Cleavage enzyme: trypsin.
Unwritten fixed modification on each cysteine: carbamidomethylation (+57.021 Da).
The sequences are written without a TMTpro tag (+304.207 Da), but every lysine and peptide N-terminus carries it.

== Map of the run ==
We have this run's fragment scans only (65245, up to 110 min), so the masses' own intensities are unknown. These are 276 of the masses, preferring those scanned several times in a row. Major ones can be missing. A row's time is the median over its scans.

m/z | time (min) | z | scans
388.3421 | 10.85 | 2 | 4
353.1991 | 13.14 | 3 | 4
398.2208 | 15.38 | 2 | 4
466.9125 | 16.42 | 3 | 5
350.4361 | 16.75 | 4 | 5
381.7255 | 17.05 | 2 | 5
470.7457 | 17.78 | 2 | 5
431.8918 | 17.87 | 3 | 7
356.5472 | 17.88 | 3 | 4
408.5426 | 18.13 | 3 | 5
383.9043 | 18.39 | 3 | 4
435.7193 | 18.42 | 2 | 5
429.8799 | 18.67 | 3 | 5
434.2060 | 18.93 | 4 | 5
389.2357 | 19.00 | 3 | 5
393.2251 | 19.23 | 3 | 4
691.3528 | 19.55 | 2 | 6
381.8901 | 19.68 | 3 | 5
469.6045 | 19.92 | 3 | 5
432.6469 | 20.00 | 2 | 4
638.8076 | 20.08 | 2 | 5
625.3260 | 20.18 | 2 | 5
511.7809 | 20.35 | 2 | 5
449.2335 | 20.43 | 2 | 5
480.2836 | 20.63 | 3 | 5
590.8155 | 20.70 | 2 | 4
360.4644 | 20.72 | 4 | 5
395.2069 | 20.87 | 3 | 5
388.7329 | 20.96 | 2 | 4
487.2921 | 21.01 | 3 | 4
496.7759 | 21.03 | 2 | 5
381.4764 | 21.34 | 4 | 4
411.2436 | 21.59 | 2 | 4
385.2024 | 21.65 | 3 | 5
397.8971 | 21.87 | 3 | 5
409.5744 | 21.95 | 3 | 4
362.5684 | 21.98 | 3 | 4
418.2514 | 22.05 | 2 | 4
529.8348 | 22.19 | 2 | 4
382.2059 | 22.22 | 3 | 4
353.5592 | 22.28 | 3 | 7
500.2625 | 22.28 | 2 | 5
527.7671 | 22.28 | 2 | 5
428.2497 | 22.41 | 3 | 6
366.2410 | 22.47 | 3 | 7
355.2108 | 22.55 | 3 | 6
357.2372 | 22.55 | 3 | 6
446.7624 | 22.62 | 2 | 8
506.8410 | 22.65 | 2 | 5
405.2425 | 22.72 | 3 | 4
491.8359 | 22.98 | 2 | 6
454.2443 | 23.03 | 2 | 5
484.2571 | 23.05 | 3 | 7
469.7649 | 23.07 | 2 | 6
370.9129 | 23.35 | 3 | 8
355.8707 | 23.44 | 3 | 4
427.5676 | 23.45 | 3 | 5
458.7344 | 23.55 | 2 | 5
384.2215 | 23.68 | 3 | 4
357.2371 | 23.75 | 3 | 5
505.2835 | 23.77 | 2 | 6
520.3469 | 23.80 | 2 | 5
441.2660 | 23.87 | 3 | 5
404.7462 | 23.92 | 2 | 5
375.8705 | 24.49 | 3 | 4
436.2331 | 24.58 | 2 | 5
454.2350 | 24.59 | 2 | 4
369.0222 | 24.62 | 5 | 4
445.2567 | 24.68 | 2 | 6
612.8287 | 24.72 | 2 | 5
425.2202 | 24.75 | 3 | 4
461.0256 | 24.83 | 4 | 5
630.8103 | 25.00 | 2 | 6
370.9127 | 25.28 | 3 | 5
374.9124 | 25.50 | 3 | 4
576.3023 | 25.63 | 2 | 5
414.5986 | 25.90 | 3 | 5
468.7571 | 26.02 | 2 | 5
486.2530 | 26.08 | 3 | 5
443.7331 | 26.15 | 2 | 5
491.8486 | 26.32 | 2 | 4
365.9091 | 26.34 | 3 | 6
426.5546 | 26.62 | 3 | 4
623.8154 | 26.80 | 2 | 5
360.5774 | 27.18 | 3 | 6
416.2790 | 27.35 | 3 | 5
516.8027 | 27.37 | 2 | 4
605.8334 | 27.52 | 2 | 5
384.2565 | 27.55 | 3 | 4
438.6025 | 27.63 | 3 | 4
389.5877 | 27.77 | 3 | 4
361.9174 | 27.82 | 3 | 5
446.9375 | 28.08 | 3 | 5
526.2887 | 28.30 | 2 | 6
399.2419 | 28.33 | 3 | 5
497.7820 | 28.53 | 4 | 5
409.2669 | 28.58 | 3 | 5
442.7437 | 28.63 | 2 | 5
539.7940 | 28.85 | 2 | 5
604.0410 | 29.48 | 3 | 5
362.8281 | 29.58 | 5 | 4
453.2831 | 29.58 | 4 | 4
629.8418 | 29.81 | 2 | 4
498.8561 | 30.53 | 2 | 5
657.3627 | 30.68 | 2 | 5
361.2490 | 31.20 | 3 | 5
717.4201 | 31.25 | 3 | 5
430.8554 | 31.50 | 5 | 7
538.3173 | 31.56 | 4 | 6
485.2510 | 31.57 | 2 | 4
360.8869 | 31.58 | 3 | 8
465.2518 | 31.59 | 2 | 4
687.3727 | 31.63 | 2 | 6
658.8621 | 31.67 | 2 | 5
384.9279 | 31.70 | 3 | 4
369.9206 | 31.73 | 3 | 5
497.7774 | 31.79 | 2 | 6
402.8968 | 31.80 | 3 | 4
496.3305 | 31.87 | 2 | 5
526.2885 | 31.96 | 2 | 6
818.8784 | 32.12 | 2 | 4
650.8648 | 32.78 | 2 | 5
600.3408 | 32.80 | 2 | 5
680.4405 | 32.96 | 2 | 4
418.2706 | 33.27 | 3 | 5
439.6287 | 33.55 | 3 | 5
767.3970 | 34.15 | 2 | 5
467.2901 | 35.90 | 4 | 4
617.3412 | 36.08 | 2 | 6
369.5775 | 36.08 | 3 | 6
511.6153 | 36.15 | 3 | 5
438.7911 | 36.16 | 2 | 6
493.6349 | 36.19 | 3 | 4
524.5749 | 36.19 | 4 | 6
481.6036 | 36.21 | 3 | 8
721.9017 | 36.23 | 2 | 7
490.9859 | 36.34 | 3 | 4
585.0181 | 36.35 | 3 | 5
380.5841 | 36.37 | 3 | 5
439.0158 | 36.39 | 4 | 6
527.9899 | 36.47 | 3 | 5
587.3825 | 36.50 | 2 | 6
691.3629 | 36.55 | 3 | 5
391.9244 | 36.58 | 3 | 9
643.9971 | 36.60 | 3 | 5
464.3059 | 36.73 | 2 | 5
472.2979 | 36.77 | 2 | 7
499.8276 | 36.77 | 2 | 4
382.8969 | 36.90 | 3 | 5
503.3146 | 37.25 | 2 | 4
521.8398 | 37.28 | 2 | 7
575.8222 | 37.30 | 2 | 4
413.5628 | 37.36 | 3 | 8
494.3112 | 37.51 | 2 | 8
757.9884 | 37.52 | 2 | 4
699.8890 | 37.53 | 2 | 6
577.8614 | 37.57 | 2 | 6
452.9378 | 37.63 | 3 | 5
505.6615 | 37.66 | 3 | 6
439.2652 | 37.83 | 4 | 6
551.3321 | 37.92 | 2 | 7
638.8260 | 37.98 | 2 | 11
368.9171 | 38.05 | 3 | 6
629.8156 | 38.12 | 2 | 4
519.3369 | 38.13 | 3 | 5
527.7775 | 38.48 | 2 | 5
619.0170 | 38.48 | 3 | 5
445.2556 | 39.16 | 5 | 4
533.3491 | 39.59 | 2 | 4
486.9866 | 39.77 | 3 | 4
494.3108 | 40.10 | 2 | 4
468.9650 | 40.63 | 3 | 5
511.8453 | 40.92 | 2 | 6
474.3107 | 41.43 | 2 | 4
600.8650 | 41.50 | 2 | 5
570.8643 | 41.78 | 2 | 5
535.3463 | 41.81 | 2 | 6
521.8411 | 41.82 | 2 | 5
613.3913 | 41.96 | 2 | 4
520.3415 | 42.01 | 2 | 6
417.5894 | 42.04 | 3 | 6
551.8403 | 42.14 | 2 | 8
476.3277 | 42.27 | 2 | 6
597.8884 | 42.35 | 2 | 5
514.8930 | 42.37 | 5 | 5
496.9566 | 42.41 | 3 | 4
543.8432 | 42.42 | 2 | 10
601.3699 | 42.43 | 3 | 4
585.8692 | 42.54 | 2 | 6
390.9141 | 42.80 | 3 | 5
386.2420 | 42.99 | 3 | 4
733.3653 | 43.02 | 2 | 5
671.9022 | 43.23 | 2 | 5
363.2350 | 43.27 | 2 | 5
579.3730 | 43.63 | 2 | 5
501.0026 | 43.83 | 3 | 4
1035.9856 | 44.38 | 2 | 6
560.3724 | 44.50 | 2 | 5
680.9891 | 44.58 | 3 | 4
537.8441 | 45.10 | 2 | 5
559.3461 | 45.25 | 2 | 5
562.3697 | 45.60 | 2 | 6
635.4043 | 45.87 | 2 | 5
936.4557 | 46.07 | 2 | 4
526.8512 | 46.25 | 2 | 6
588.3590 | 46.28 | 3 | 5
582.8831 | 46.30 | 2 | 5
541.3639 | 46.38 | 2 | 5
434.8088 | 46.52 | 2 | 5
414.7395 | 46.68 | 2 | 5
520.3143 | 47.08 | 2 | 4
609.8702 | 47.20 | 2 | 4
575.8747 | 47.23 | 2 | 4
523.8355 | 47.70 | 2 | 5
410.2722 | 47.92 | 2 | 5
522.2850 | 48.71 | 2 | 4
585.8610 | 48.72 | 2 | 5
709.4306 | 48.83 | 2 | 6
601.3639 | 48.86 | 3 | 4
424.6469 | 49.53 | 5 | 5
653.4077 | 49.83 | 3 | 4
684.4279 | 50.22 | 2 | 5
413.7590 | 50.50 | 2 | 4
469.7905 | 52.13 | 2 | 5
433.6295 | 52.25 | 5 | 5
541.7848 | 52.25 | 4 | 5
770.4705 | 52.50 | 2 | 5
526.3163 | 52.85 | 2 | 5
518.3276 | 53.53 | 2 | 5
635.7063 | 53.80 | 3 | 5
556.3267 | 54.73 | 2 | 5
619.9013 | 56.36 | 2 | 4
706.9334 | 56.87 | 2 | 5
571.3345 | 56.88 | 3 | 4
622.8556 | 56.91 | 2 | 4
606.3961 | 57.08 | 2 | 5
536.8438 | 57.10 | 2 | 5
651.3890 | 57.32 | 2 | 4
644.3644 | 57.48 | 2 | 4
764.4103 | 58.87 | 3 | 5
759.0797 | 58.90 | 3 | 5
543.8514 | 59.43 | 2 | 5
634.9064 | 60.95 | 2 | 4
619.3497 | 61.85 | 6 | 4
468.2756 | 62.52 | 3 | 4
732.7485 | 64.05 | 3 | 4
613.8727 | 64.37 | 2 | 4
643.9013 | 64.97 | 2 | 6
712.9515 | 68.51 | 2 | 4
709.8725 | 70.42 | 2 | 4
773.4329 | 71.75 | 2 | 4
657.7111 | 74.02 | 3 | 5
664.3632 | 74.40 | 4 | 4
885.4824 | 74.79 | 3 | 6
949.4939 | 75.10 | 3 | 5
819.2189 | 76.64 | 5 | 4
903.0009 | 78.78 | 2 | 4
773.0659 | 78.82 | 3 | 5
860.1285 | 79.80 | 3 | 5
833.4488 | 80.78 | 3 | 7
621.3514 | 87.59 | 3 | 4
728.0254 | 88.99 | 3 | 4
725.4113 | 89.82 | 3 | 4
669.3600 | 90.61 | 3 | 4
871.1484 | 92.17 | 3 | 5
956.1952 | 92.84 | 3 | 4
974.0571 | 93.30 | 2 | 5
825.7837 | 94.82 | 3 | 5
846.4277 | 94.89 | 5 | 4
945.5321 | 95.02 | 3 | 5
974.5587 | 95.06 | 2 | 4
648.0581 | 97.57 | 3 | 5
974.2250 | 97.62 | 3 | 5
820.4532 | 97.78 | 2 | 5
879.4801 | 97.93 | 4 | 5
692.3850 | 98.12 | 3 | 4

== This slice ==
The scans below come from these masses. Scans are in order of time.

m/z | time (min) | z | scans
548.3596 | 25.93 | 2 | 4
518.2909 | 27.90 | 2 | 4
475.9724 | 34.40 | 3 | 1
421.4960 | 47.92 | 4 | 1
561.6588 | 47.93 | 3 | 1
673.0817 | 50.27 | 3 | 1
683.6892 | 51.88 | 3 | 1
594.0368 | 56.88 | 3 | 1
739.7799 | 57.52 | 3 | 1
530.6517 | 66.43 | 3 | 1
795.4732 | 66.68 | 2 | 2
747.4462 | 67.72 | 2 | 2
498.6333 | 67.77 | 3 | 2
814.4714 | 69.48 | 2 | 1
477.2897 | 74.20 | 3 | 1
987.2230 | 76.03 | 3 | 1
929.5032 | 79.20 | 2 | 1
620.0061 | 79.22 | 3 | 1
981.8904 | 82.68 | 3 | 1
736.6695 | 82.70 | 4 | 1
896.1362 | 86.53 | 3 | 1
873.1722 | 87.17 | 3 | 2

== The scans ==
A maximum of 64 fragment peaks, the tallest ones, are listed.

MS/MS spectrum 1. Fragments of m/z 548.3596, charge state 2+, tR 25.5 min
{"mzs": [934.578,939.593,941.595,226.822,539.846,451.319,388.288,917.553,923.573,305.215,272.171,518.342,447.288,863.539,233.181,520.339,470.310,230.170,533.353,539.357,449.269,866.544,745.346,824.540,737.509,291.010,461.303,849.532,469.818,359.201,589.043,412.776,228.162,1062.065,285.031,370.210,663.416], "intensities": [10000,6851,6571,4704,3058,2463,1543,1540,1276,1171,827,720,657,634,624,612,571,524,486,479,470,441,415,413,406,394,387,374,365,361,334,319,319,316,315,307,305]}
Marked peaks: none made
Interpretation: no peptide assigned

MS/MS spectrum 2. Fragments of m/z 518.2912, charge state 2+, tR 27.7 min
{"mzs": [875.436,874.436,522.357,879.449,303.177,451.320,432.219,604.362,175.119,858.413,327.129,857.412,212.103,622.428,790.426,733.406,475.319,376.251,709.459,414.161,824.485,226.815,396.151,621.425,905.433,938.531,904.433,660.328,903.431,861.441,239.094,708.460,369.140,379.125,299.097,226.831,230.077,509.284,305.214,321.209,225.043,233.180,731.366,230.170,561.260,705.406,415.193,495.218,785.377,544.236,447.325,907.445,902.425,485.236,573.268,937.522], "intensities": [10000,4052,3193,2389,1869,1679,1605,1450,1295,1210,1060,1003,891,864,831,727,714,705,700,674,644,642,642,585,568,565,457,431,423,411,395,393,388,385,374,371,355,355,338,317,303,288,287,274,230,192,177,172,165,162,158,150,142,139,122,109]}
Marked peaks: y1 +R at 175.119; y3 +GA at 303.177; y4 +E at 432.219; y5 +E at 561.260; y6 +V at 660.328; b1 +A at 376.251; b2 +V at 475.319; b3 +E at 604.362; b4 +E at 733.406; b5 +G at 790.426; y4-NH3 at 415.193; y5-NH3 at 544.236; a2 at 447.325; a4 at 705.406; p-H2O^2+ at 509.284; cleaved tag at 305.214
Interpretation: AVEEGAR
Match probability: 99%

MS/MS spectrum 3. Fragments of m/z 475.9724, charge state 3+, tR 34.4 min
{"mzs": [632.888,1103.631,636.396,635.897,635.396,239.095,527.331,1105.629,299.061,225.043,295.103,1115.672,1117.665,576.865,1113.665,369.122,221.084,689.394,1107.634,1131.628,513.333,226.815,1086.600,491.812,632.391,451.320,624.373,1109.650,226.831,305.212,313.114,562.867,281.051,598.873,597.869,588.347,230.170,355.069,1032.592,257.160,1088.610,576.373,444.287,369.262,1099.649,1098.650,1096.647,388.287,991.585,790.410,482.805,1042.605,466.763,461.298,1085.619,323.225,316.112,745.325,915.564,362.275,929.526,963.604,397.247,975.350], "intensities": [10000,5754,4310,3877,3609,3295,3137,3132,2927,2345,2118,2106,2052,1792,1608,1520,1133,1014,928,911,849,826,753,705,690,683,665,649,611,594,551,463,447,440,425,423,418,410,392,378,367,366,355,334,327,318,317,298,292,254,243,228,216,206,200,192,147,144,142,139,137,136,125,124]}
Marked peaks: y6 at 588.347; y7 +T at 689.394; b1^2+ +K at 369.262; b4^2+ +TGS at 491.812; b5^2+ +A at 527.331; b6^2+ +V at 576.865; y2-NH3 at 257.160; b4-H2O^2+ at 482.805; cleaved tag at 305.212
Interpretation: KTGSAVVR
Match probability: 90%

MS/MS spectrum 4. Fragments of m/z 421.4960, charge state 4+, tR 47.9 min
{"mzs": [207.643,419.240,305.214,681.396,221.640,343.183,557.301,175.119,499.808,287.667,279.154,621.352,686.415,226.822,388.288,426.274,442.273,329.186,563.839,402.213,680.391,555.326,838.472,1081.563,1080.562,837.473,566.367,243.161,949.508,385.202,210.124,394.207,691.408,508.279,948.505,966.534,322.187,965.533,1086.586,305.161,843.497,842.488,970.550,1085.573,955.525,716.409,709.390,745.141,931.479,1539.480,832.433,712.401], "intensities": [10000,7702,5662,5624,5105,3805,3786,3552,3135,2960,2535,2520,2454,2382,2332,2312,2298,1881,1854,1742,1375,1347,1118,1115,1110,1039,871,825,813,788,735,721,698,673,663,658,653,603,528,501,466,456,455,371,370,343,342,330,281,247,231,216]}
Marked peaks: y1 +R at 175.119; y2 +F at 322.187; y3 +P at 419.240; y3^2+ at 210.124; y4^2+ +K at 426.274; y5^2+ +F at 499.808; y6^2+ +Q at 563.839; y7^2+ +D at 621.352; b1 +H at 442.273; b1^2+ at 221.640; b2 +D at 557.301; b2^2+ at 279.154; b3^2+ +Q at 343.183; b4 +F at 832.433; b6^2+ +KP at 681.396; y2-NH3 at 305.161; y3-NH3 at 402.213; y6-NH3^2+ at 555.326; cleaved tag at 305.214
Interpretation: HDQFKPFR
Match probability: 99%

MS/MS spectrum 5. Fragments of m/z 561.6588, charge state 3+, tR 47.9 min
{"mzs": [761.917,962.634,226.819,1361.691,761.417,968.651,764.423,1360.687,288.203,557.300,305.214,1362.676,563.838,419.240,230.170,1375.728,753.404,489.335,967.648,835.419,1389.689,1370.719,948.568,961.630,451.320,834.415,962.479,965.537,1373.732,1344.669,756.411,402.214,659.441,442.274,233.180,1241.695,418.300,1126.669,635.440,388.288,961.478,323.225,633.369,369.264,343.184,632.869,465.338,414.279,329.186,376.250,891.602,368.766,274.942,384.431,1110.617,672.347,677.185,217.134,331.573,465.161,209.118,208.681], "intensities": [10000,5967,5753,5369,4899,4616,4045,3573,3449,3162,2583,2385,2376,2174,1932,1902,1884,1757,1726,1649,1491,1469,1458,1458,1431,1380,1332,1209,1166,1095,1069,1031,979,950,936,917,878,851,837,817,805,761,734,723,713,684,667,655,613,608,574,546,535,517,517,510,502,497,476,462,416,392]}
The same neutral mass as scan 4, in a different charge state and at about the same time. Recurring here: that scan's b1, b2, b3^2+, y3 and y6^2+.
Marked peaks: y3 +PFR at 419.240; y6 +QFK at 1126.669; y6^2+ at 563.838; y7 +D at 1241.695; b1 +H at 442.274; b2 +D at 557.300; b3^2+ +Q at 343.184; b5^2+ +FK at 632.869; y3-NH3 at 402.214; a1 at 414.279; cleaved tag at 305.214; b5^2+ M+1 at 633.369
Interpretation: HDQFKPFR
Match probability: 90%

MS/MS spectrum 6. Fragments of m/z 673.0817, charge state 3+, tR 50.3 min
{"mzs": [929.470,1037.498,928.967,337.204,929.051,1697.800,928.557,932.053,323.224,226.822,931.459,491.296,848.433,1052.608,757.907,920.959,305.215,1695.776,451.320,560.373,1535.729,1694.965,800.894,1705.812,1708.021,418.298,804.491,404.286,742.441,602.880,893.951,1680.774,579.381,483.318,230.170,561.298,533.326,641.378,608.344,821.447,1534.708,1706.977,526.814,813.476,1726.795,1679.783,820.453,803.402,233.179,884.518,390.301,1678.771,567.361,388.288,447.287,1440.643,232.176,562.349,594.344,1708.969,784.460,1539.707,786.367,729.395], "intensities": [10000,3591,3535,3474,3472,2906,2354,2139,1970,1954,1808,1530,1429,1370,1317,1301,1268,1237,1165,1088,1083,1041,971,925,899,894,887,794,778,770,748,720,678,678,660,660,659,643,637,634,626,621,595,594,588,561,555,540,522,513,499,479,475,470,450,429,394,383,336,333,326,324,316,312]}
Marked peaks: y1 +K at 451.320; y2 +Q at 579.381; y3 +Y at 742.441; y4 +A at 813.476; y5 +A at 884.518; y7 +PA at 1052.608; y7^2+ at 526.814; b1 +V at 404.286; b2 +E at 533.326; b3^2+ +K at 483.318; b5^2+ +PA at 567.361; b6^2+ +A at 602.880; y2-NH3 at 562.349; cleaved tag at 305.215
Interpretation: VEKPAAAYQK
Match probability: 90%

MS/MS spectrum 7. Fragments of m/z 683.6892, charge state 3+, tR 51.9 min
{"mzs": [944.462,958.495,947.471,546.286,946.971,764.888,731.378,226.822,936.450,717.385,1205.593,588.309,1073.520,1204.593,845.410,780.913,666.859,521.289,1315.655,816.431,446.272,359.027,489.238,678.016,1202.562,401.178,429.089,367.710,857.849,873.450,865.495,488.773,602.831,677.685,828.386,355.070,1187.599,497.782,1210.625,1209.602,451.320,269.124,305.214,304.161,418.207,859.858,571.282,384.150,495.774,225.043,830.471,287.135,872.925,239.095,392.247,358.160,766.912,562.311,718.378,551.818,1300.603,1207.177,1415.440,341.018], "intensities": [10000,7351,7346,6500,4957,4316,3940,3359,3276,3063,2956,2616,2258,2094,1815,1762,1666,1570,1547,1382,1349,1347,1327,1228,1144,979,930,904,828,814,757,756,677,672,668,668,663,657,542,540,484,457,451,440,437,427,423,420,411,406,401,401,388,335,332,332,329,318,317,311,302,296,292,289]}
Marked peaks: y2 +ER at 304.161; y3 +N at 418.207; y4 +A at 489.238; y5 +V at 588.309; y7 +QE at 845.410; y8 +L at 958.495; y9 +D at 1073.520; y10 +E at 1202.562; y11 +I at 1315.655; y13^2+ +GR at 764.888; b1 +S at 392.247; b2 +E at 521.289; b4^2+ +GR at 367.710; b6^2+ +IE at 488.773; b7^2+ +D at 546.286; b8^2+ +L at 602.831; b9^2+ +Q at 666.859; b10^2+ +E at 731.378; b11^2+ +V at 780.913; b12^2+ +A at 816.431; b13^2+ +N at 873.450; y2-NH3 at 287.135; y3-NH3 at 401.178; y5-NH3 at 571.282; y7-NH3 at 828.386; b4-NH3 at 717.385; b5-NH3 at 830.471; p-H2O^3+ at 677.685; p-NH3^3+ at 678.016; int IED at 358.160; cleaved tag at 305.214
Interpretation: SEGRIEDLQEVANER
Match probability: 99%

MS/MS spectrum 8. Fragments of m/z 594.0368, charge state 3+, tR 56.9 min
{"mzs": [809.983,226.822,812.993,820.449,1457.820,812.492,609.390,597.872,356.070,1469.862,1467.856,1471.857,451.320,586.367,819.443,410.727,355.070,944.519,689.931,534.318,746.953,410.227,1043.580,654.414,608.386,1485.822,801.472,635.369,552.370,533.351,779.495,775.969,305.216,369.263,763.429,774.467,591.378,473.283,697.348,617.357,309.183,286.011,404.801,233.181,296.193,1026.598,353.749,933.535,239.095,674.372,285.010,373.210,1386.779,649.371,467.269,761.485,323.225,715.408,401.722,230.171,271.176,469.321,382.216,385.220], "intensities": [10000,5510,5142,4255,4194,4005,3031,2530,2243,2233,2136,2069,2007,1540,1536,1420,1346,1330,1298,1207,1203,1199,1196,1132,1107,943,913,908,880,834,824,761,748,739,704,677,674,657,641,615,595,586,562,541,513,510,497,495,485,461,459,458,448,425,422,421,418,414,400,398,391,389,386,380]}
Marked peaks: y4 at 473.283; y5 +I at 586.367; y6 +E at 715.408; y8 +TQ at 944.519; y9 +V at 1043.580; b1^2+ +K at 369.263; b3^2+ +VT at 469.321; b4^2+ +Q at 533.351; b5^2+ +E at 597.872; b6^2+ +I at 654.414; b7^2+ +A at 689.931; b8^2+ +N at 746.953; y2-NH3 at 271.176; y3-NH3 at 385.220; cleaved tag at 305.216
Interpretation: KVTQEIANIR
Match probability: 99%
Likely interfering peptide: GTATQGIAGIGTK (3+), giving y1 at 451.320; b3 at 534.318; y2 at 552.370; y3 at 609.390; b4 at 635.369; b5 at 763.429; y5 at 779.495; b6 at 820.449; b7 at 933.535

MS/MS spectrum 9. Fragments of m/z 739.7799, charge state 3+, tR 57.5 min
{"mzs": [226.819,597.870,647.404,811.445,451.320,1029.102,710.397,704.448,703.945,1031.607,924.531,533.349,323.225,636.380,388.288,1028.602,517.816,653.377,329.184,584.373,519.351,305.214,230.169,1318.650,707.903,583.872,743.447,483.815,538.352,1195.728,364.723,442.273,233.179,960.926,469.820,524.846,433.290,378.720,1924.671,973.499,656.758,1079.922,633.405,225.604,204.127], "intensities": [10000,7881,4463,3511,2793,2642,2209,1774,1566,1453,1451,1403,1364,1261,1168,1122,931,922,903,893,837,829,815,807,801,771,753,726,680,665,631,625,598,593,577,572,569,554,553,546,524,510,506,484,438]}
Marked peaks: y1 +K at 451.320; y3 +SD at 653.377; y4 +G at 710.397; y5 +T at 811.445; y6 +I at 924.531; b3^2+ +KGA at 433.290; b4^2+ +T at 483.815; b5^2+ +V at 533.349; b6^2+ +Q(deam) at 597.870; b7^2+ +V at 647.404; b8^2+ +I at 703.945; int GATV at 329.184; cleaved tag at 305.214; b8^2+ M+1 at 704.448
Interpretation: KGATVQ(deam)VITGSDK
Match probability: 99%

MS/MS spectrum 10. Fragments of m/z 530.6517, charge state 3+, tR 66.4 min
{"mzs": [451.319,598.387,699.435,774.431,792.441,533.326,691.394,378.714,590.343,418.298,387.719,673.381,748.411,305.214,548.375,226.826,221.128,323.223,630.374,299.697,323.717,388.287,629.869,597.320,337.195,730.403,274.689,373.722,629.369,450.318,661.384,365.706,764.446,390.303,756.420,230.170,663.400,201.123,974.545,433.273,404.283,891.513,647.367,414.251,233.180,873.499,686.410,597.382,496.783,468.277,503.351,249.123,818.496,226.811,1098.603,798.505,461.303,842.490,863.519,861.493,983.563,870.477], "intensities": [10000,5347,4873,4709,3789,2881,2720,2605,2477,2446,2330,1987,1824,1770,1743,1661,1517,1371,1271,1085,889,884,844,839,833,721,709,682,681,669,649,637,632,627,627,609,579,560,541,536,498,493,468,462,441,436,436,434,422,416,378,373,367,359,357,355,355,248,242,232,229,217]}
Marked peaks: y1 +K at 451.319; y2 +F at 598.387; y2^2+ at 299.697; y3 +T at 699.435; y4 +V at 798.505; b1 +I at 418.298; b2 +N(deam) at 533.326; b3 +G at 590.343; b4 +T at 691.394; b5 +T at 792.441; b6 +V at 891.513; y6-NH3 at 983.563; b4-H2O at 673.381; b5-H2O at 774.431; b6-H2O at 873.499; b7-H2O at 974.545; a1 at 390.303; a4 at 663.400; a5 at 764.446; a6 at 863.519; int TV at 201.123; int TF-CO at 221.128; int TF at 249.123; cleaved tag at 305.214
Interpretation: IN(deam)GTTVTFK
Match probability: 99%

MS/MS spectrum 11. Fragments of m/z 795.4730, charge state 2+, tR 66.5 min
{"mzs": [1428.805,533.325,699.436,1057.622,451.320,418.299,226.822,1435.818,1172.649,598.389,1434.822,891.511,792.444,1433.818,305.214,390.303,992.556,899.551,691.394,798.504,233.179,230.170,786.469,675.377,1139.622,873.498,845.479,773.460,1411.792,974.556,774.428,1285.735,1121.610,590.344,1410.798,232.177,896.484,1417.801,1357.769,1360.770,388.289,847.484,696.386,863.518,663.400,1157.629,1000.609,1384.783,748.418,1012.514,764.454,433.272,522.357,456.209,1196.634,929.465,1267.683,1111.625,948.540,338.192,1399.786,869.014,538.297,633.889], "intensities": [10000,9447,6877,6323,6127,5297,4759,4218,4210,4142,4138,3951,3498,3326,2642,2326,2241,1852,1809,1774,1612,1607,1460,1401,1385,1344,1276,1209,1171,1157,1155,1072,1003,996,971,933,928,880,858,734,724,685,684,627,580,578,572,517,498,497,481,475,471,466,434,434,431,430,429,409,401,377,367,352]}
The same neutral mass as scan 10, at another charge and at about the same time. Recurring here: that scan's b3, b4, b5, b6, y1, y2, y3 and y4.
Marked peaks: y1 +K at 451.320; y2 +F at 598.389; y3 +T at 699.436; y4 +V at 798.504; y5 +T at 899.551; y6 +T at 1000.609; y7 +G at 1057.622; y8 +N(deam) at 1172.649; b1 +I at 418.299; b2 +N(deam) at 533.325; b3 +G at 590.344; b4 +T at 691.394; b5 +T at 792.444; b6 +V at 891.511; b7 +T at 992.556; b8 +F at 1139.622; b5-H2O at 774.428; b6-H2O at 873.498; b7-H2O at 974.556; b8-H2O at 1121.610; a1 at 390.303; a4 at 663.400; a6 at 863.518; a8 at 1111.625; p-H2O^2+ at 786.469; cleaved tag at 305.214
Interpretation: IN(deam)GTTVTFK
Match probability: 99%

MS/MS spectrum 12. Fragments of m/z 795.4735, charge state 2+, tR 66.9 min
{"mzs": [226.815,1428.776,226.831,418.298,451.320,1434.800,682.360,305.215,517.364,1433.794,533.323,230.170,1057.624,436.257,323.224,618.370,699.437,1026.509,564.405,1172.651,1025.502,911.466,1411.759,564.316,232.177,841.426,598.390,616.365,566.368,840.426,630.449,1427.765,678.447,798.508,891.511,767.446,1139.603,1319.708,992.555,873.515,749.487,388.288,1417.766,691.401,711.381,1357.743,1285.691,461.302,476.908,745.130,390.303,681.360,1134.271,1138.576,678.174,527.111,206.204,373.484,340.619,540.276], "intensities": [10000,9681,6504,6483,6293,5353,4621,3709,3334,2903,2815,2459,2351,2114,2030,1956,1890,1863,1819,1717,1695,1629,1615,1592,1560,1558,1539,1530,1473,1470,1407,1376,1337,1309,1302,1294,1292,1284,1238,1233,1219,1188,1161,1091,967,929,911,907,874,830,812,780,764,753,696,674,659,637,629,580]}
The same neutral mass as scan 10, in a different charge state and at about the same time. Shared peaks include that scan's b1, b2, b4, b6, y1, y2, y3 and y4.
Marked peaks: y1 +K at 451.320; y2 +F at 598.390; y3 +T at 699.437; y4 +V at 798.508; y7 +GTT at 1057.624; y8 +N(deam) at 1172.651; b1 +I at 418.298; b2 +N(deam) at 533.323; b4 +GT at 691.401; b6 +TV at 891.511; b7 +T at 992.555; a1 at 390.303; cleaved tag at 305.215
Interpretation: IN(deam)GTTVTFK
Match probability: 99%

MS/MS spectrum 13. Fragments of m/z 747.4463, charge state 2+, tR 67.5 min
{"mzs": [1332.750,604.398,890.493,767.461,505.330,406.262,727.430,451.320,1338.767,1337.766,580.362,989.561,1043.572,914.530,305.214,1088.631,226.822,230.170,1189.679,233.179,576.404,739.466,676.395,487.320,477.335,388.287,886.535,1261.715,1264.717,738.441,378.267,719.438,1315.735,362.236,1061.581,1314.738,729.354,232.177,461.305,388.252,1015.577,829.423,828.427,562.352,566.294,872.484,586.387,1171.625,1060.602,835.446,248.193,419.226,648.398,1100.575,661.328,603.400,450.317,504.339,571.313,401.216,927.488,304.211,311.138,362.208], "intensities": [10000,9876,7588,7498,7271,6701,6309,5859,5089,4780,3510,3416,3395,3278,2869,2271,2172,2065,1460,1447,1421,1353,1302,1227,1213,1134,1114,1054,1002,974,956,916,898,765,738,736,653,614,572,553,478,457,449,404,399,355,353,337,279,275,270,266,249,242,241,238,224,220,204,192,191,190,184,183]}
Marked peaks: y1 +K at 451.320; y2 +E at 580.362; y3 +F at 727.430; y4 +Y at 890.493; y5 +V at 989.561; y6 +V at 1088.631; b1 +T at 406.262; b2 +V at 505.330; b3 +V at 604.398; b4 +Y at 767.461; b5 +F at 914.530; b6 +E at 1043.572; y2-H2O at 562.352; y4-H2O at 872.484; b2-H2O at 487.320; b3-H2O at 586.387; a1 at 378.267; a2 at 477.335; a3 at 576.404; a4 at 739.466; a5 at 886.535; a6 at 1015.577; p-H2O^2+ at 738.441; int YF at 311.138; int VVY at 362.208; cleaved tag at 305.214
Interpretation: TVVYFEK
Match probability: 99%

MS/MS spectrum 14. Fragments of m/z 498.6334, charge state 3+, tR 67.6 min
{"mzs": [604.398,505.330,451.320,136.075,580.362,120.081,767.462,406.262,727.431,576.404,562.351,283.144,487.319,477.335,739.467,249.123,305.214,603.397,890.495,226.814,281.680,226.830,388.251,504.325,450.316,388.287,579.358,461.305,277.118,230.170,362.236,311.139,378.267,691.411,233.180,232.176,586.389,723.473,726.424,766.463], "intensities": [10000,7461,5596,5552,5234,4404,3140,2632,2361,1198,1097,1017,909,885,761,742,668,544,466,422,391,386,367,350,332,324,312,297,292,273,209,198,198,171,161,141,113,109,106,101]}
The same neutral mass as scan 13, at another charge and at about the same time. Recurring here: scan 13's b1, b2, b3, b4, y1, y2, y3 and y4.
Marked peaks: y1 +K at 451.320; y2 +E at 580.362; y3 +F at 727.431; y4 +Y at 890.495; b1 +T at 406.262; b2 +V at 505.330; b3 +V at 604.398; b4 +Y at 767.462; y2-H2O at 562.351; y2-H2O^2+ at 281.680; b2-H2O at 487.319; b3-H2O at 586.389; a1 at 378.267; a2 at 477.335; a3 at 576.404; a4 at 739.467; int FE-CO at 249.123; int FE at 277.118; int YF-CO at 283.144; int YF at 311.139; imm(F) at 120.081; imm(Y) at 136.075; cleaved tag at 305.214
Interpretation: TVVYFEK
Match probability: 99%

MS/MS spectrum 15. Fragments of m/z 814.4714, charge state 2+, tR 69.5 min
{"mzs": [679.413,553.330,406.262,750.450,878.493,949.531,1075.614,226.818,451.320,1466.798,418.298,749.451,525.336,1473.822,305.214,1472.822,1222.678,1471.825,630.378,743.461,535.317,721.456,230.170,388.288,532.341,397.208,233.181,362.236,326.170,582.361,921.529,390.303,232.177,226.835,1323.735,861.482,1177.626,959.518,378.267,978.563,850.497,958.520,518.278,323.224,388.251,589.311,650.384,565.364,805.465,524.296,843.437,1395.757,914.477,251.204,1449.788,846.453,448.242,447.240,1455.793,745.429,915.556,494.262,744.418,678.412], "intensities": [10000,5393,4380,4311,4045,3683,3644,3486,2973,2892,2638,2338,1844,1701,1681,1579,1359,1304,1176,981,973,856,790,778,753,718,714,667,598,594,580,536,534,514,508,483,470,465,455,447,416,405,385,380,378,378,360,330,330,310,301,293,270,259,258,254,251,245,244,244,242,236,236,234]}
Marked peaks: y1 +K at 451.320; y2 +M at 582.361; y3 +P at 679.413; y4 +A at 750.450; y6 +VE at 978.563; y7 +P at 1075.614; y8 +F at 1222.678; b1 +T at 406.262; b2 +F at 553.330; b3 +P at 650.384; b4 +V at 749.451; b5 +E at 878.493; b6 +A at 949.531; b8 +PM at 1177.626; y5-H2O at 861.482; b2-H2O at 535.317; a1 at 378.267; a2 at 525.336; a4 at 721.456; a5 at 850.497; p-H2O^2+ at 805.465; int PVE at 326.170; int PVEA at 397.208; int PVEAP at 494.262; cleaved tag at 305.214
Interpretation: TFPVEAPMK
Match probability: 99%

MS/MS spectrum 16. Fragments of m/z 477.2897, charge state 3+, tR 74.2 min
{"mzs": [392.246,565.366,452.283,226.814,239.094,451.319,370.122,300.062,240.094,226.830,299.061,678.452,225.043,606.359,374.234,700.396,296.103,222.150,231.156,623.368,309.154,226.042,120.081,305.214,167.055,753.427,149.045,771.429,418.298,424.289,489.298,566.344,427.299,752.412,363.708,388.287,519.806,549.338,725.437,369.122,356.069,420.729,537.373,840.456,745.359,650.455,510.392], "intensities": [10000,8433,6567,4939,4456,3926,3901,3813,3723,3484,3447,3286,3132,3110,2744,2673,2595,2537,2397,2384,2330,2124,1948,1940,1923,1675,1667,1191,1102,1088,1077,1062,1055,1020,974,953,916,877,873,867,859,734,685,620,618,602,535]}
Marked peaks: y1 +K at 451.319; y2 +D at 566.344; y3 +G at 623.368; y4 +E at 752.412; b1 +F at 452.283; b2 +L at 565.366; b3 +L at 678.452; a1 at 424.289; a2 at 537.373; a3 at 650.455; imm(F) at 120.081; cleaved tag at 305.214
Interpretation: FLLEGDK
Match probability: 99%

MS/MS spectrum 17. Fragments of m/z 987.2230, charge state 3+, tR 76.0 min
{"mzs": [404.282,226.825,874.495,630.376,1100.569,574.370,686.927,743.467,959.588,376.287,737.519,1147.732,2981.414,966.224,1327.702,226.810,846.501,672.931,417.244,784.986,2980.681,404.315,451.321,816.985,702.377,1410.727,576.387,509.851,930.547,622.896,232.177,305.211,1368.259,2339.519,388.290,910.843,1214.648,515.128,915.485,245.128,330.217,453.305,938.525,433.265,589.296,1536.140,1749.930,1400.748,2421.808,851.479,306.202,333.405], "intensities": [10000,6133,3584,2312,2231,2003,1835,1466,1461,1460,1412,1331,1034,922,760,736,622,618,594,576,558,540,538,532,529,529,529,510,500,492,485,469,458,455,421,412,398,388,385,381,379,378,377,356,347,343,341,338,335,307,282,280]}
Marked peaks: y3 +EIR at 417.244; y5 +GD at 589.296; y6 +I at 702.377; y8 +VN at 915.485; y11 +GGA at 1100.569; y13 +NI at 1327.702; b1 +K at 737.519; b3^2+ +PA at 453.305; b4^2+ +L at 509.851; b5 +E at 1147.732; b5^2+ at 574.370; b6^2+ +P at 622.896; b7^2+ +Q at 686.927; b8^2+ +I at 743.467; b9^2+ +M(ox) at 816.985; b11^2+ +NI at 930.547; y14-CH4SO at 1410.727; cleaved tag at 305.211
Interpretation: KPALEPQIM(ox)NIGGAVNIGDEIR
Match probability: 99%

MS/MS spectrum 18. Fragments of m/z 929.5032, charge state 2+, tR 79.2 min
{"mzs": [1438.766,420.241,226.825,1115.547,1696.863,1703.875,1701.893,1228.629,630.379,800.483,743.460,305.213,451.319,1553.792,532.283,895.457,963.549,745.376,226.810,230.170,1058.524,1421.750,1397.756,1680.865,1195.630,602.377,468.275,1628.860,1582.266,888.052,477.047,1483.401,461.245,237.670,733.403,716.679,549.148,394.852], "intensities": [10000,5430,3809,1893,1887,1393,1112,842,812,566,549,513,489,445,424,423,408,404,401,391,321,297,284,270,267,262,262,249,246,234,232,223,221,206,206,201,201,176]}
Marked peaks: y4 at 461.245; y5 +A at 532.283; y8 +YSI at 895.457; y9 +Y at 1058.524; y10 +G at 1115.547; y11 +L at 1228.629; y13 +PL at 1438.766; b1 +D at 420.241; b3 +PL at 630.379; b4 +L at 743.460; b5 +G at 800.483; b6 +Y at 963.549; b10 at 1397.756; y13-NH3 at 1421.750; b8-H2O at 1195.630; a3 at 602.377; cleaved tag at 305.213
Interpretation: DPLLGYYSIAAQSR
Match probability: 99%

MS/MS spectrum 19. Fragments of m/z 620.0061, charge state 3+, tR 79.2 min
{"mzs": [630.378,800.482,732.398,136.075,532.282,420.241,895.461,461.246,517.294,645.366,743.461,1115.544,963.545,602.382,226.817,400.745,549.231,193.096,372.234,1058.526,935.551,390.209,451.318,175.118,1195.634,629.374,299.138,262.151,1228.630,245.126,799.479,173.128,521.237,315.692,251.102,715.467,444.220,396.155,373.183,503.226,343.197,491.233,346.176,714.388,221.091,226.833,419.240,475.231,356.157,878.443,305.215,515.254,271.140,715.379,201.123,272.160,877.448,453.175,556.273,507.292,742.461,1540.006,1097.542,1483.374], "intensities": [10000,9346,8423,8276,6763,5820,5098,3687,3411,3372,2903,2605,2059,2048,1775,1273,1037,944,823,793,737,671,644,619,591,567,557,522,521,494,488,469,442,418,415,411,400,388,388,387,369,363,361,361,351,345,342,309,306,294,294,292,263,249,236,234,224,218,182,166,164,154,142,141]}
Same neutral mass as scan 18, in a different charge state and at about the same time. Shared peaks include scan 18's b5, b6, y4, y5, y8, y9, y10 and y11.
Marked peaks: y1 +R at 175.118; y2 +S at 262.151; y3 +Q at 390.209; y4 +A at 461.246; y5 +A at 532.282; y6 +I at 645.366; y7 +S at 732.398; y8 +Y at 895.461; y9 +Y at 1058.526; y10 +G at 1115.544; y11 +L at 1228.630; b1 +D at 420.241; b2 +P at 517.294; b3 +L at 630.378; b4 +L at 743.461; b5 +G at 800.482; b6 +Y at 963.545; y2-NH3 at 245.126; y3-NH3 at 373.183; y4-NH3 at 444.220; y5-NH3 at 515.254; y7-H2O at 714.388; y7-NH3 at 715.379; y8-H2O at 877.448; y8-NH3 at 878.443; y10-H2O at 1097.542; b8-H2O at 1195.634; a3 at 602.382; a4 at 715.467; a6 at 935.551; int SI-CO at 173.128; int GY-CO at 193.096; int SI at 201.123; int GY at 221.091; int YS at 251.102; int AAQ at 271.140; int SIA at 272.160; int SIAA at 343.197; imm(Y) at 136.075; cleaved tag at 305.215
Interpretation: DPLLGYYSIAAQSR
Match probability: 99%

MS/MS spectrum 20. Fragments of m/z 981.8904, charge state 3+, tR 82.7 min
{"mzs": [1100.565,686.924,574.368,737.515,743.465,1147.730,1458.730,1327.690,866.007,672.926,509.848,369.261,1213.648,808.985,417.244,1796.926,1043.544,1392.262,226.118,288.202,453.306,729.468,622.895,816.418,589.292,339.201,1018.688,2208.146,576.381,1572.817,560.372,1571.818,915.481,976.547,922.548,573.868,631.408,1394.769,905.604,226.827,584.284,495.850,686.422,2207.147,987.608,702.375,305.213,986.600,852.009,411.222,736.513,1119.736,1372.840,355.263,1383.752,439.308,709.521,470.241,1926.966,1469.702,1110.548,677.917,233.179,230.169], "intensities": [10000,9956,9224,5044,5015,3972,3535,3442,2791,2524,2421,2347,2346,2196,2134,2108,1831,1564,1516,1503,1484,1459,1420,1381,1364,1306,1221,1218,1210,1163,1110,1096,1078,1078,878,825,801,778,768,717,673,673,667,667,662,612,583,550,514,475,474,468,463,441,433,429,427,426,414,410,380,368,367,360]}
Compared with scan 17, the neutral mass is about 16.00 Da lighter. Recurring here: scan 17's b7^2+, b8^2+, y3, y5, y6, y8, y11 and y13. Moved by the same mass, divided by the ion's charge: that scan's b9^2+ to 808.985, b11^2+ to 922.548.
Marked peaks: y2 +IR at 288.202; y3 +E at 417.244; y5 +GD at 589.292; y6 +I at 702.375; y7 +N at 816.418; y8 +V at 915.481; y10 +GA at 1043.544; y11 +G at 1100.565; y12 +I at 1213.648; y13 +N at 1327.690; y14 +M at 1458.730; y15 +I at 1571.818; y17 +PQ at 1796.926; y21 at 2207.147; b1 +K at 737.515; b1^2+ at 369.261; b3 +PA at 905.604; b3^2+ at 453.306; b4 +L at 1018.688; b4^2+ at 509.848; b5 +E at 1147.730; b5^2+ at 574.368; b6^2+ +P at 622.895; b7 +Q at 1372.840; b7^2+ at 686.924; b8^2+ +I at 743.465; b9^2+ +M at 808.985; b10^2+ +N at 866.007; b11^2+ +I at 922.548; b7-H2O^2+ at 677.917; a1 at 709.521; a5 at 1119.736; int PQ at 226.118; int PQI at 339.201; int PALE at 411.222; int PQIM at 470.241; int PQIMN at 584.284; cleaved tag at 305.213; y15 M+1 at 1572.817; y21 M+1 at 2208.146
Interpretation: KPALEPQIMNIGGAVNIGDEIR
Match probability: 99%

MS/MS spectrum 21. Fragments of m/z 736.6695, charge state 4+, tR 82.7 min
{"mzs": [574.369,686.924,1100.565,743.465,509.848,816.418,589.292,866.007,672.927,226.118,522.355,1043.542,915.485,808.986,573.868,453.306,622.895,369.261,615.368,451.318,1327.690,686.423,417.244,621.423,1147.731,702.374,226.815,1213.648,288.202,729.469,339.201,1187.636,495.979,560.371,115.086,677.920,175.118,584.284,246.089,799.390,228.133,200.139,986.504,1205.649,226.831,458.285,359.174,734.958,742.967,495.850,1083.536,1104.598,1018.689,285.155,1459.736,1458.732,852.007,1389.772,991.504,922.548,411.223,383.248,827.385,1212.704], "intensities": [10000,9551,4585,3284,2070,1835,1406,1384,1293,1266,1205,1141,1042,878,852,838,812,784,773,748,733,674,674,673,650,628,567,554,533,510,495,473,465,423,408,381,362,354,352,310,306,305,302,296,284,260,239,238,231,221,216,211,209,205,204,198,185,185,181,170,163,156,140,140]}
The same neutral mass as scan 20, at another charge and at about the same time. Recurring here: scan 20's y6, y7, y8, y10, y11, y12, y13 and y14.
Marked peaks: y1 +R at 175.118; y2 +I at 288.202; y3 +E at 417.244; y5 +GD at 589.292; y6 +I at 702.374; y7 +N at 816.418; y8 +V at 915.485; y10 +GA at 1043.542; y11 +G at 1100.565; y12 +I at 1213.648; y13 +N at 1327.690; y14 +M at 1458.732; b1^2+ +K at 369.261; b3^2+ +PA at 453.306; b4 +L at 1018.689; b4^2+ at 509.848; b5 +E at 1147.731; b5^2+ at 574.369; b6^2+ +P at 622.895; b7^2+ +Q at 686.924; b8^2+ +I at 743.465; b9^2+ +M at 808.986; b10^2+ +N at 866.007; b11^2+ +I at 922.548; y7-NH3 at 799.390; y11-NH3 at 1083.536; b7-H2O^2+ at 677.920; b8-NH3^2+ at 734.958; int NI-CO at 200.139; int PQ at 226.118; int NI at 228.133; int MN at 246.089; int NIG at 285.155; int PQI at 339.201; int IMN at 359.174; int PALE at 411.223; int PQIMN at 584.284; y14 M+1 at 1459.736
Interpretation: KPALEPQIMNIGGAVNIGDEIR
Match probability: 99%

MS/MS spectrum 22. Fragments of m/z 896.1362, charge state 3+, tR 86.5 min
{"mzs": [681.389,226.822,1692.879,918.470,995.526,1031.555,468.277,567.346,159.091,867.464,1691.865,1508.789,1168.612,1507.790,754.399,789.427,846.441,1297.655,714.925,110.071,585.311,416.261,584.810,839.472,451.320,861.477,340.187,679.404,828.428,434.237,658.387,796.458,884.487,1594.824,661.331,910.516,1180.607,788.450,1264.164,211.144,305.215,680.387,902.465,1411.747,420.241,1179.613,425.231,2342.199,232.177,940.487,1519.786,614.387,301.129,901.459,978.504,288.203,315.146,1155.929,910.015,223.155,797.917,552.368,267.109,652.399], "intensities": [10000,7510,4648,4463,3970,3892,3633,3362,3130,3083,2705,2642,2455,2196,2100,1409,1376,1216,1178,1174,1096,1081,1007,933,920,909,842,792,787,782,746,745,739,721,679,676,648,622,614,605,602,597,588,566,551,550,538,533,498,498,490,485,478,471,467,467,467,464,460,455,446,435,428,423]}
Marked peaks: y2 +LR at 288.203; y3 +Q at 416.261; y5 +LE at 658.387; y6 +M at 789.427; y7 +E at 918.470; y8 +I at 1031.555; y9 +H at 1168.612; y9^2+ at 584.810; y10 +E at 1297.655; y12 +PL at 1507.790; y12^2+ at 754.399; y13 +S at 1594.824; y13^2+ at 797.917; y14 +P at 1691.865; y14^2+ at 846.441; b1 +Y at 468.277; b2 +V at 567.346; b3 +N at 681.389; b4 +W at 867.464; b5 +Q at 995.526; b7 +PS at 1179.613; b11^2+ at 828.428; b5-NH3 at 978.504; b13-H2O^2+ at 940.487; a4 at 839.472; int PL at 211.144; int EH at 267.109; int NW at 301.129; int WQ at 315.146; int PLE at 340.187; int PSPLEH at 661.331; imm(H) at 110.071; imm(W) at 159.091; cleaved tag at 305.215; y9^2+ M+1 at 585.311; b7 M+1 at 1180.607; y12 M+1 at 1508.789; y14 M+1 at 1692.879
Interpretation: YVNWQPSPLEHIEMLEQLR
Match probability: 99%

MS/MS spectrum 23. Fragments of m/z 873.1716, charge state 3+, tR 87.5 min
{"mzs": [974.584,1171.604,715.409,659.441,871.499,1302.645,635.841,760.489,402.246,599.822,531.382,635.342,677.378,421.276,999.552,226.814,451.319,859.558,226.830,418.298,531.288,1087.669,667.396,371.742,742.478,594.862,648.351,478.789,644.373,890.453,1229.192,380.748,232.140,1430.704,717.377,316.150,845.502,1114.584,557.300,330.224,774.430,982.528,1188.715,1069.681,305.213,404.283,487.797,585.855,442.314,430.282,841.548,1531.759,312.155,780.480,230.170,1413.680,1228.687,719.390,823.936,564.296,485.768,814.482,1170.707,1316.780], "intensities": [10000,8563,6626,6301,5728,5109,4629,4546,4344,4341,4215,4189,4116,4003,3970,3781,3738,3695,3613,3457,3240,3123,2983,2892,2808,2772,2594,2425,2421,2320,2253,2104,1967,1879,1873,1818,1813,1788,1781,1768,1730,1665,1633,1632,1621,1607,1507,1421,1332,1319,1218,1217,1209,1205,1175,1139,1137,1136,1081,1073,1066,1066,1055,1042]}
Marked peaks: y1 +K at 451.319; y2^2+ +K at 442.314; y4 +AD at 1069.681; b1 +V at 404.283; b3 +ED at 648.351; b4 +A at 719.390; b6 +GN at 890.453; cleaved tag at 305.213
Interpretation: VEDAGNFLDALVADKK
Match probability: 90%

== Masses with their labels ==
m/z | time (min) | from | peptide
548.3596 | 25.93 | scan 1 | unknown
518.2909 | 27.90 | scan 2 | AVEEGAR
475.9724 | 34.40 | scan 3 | KTGSAVVR
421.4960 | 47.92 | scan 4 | HDQFKPFR
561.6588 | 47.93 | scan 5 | HDQFKPFR
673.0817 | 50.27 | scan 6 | VEKPAAAYQK
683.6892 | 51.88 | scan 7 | SEGRIEDLQEVANER
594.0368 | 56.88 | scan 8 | KVTQEIANIR
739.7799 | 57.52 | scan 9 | KGATVQ(deam)VITGSDK
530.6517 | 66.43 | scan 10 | IN(deam)GTTVTFK
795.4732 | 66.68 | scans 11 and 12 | IN(deam)GTTVTFK
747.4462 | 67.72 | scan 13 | TVVYFEK
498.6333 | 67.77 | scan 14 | TVVYFEK
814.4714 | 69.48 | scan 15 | TFPVEAPMK
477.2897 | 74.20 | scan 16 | FLLEGDK
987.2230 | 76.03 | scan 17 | KPALEPQIM(ox)NIGGAVNIGDEIR
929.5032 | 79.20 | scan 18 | DPLLGYYSIAAQSR
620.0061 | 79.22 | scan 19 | DPLLGYYSIAAQSR
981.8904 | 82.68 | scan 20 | KPALEPQIMNIGGAVNIGDEIR
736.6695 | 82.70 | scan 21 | KPALEPQIMNIGGAVNIGDEIR
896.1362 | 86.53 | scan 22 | YVNWQPSPLEHIEMLEQLR
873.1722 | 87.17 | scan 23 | VEDAGNFLDALVADKK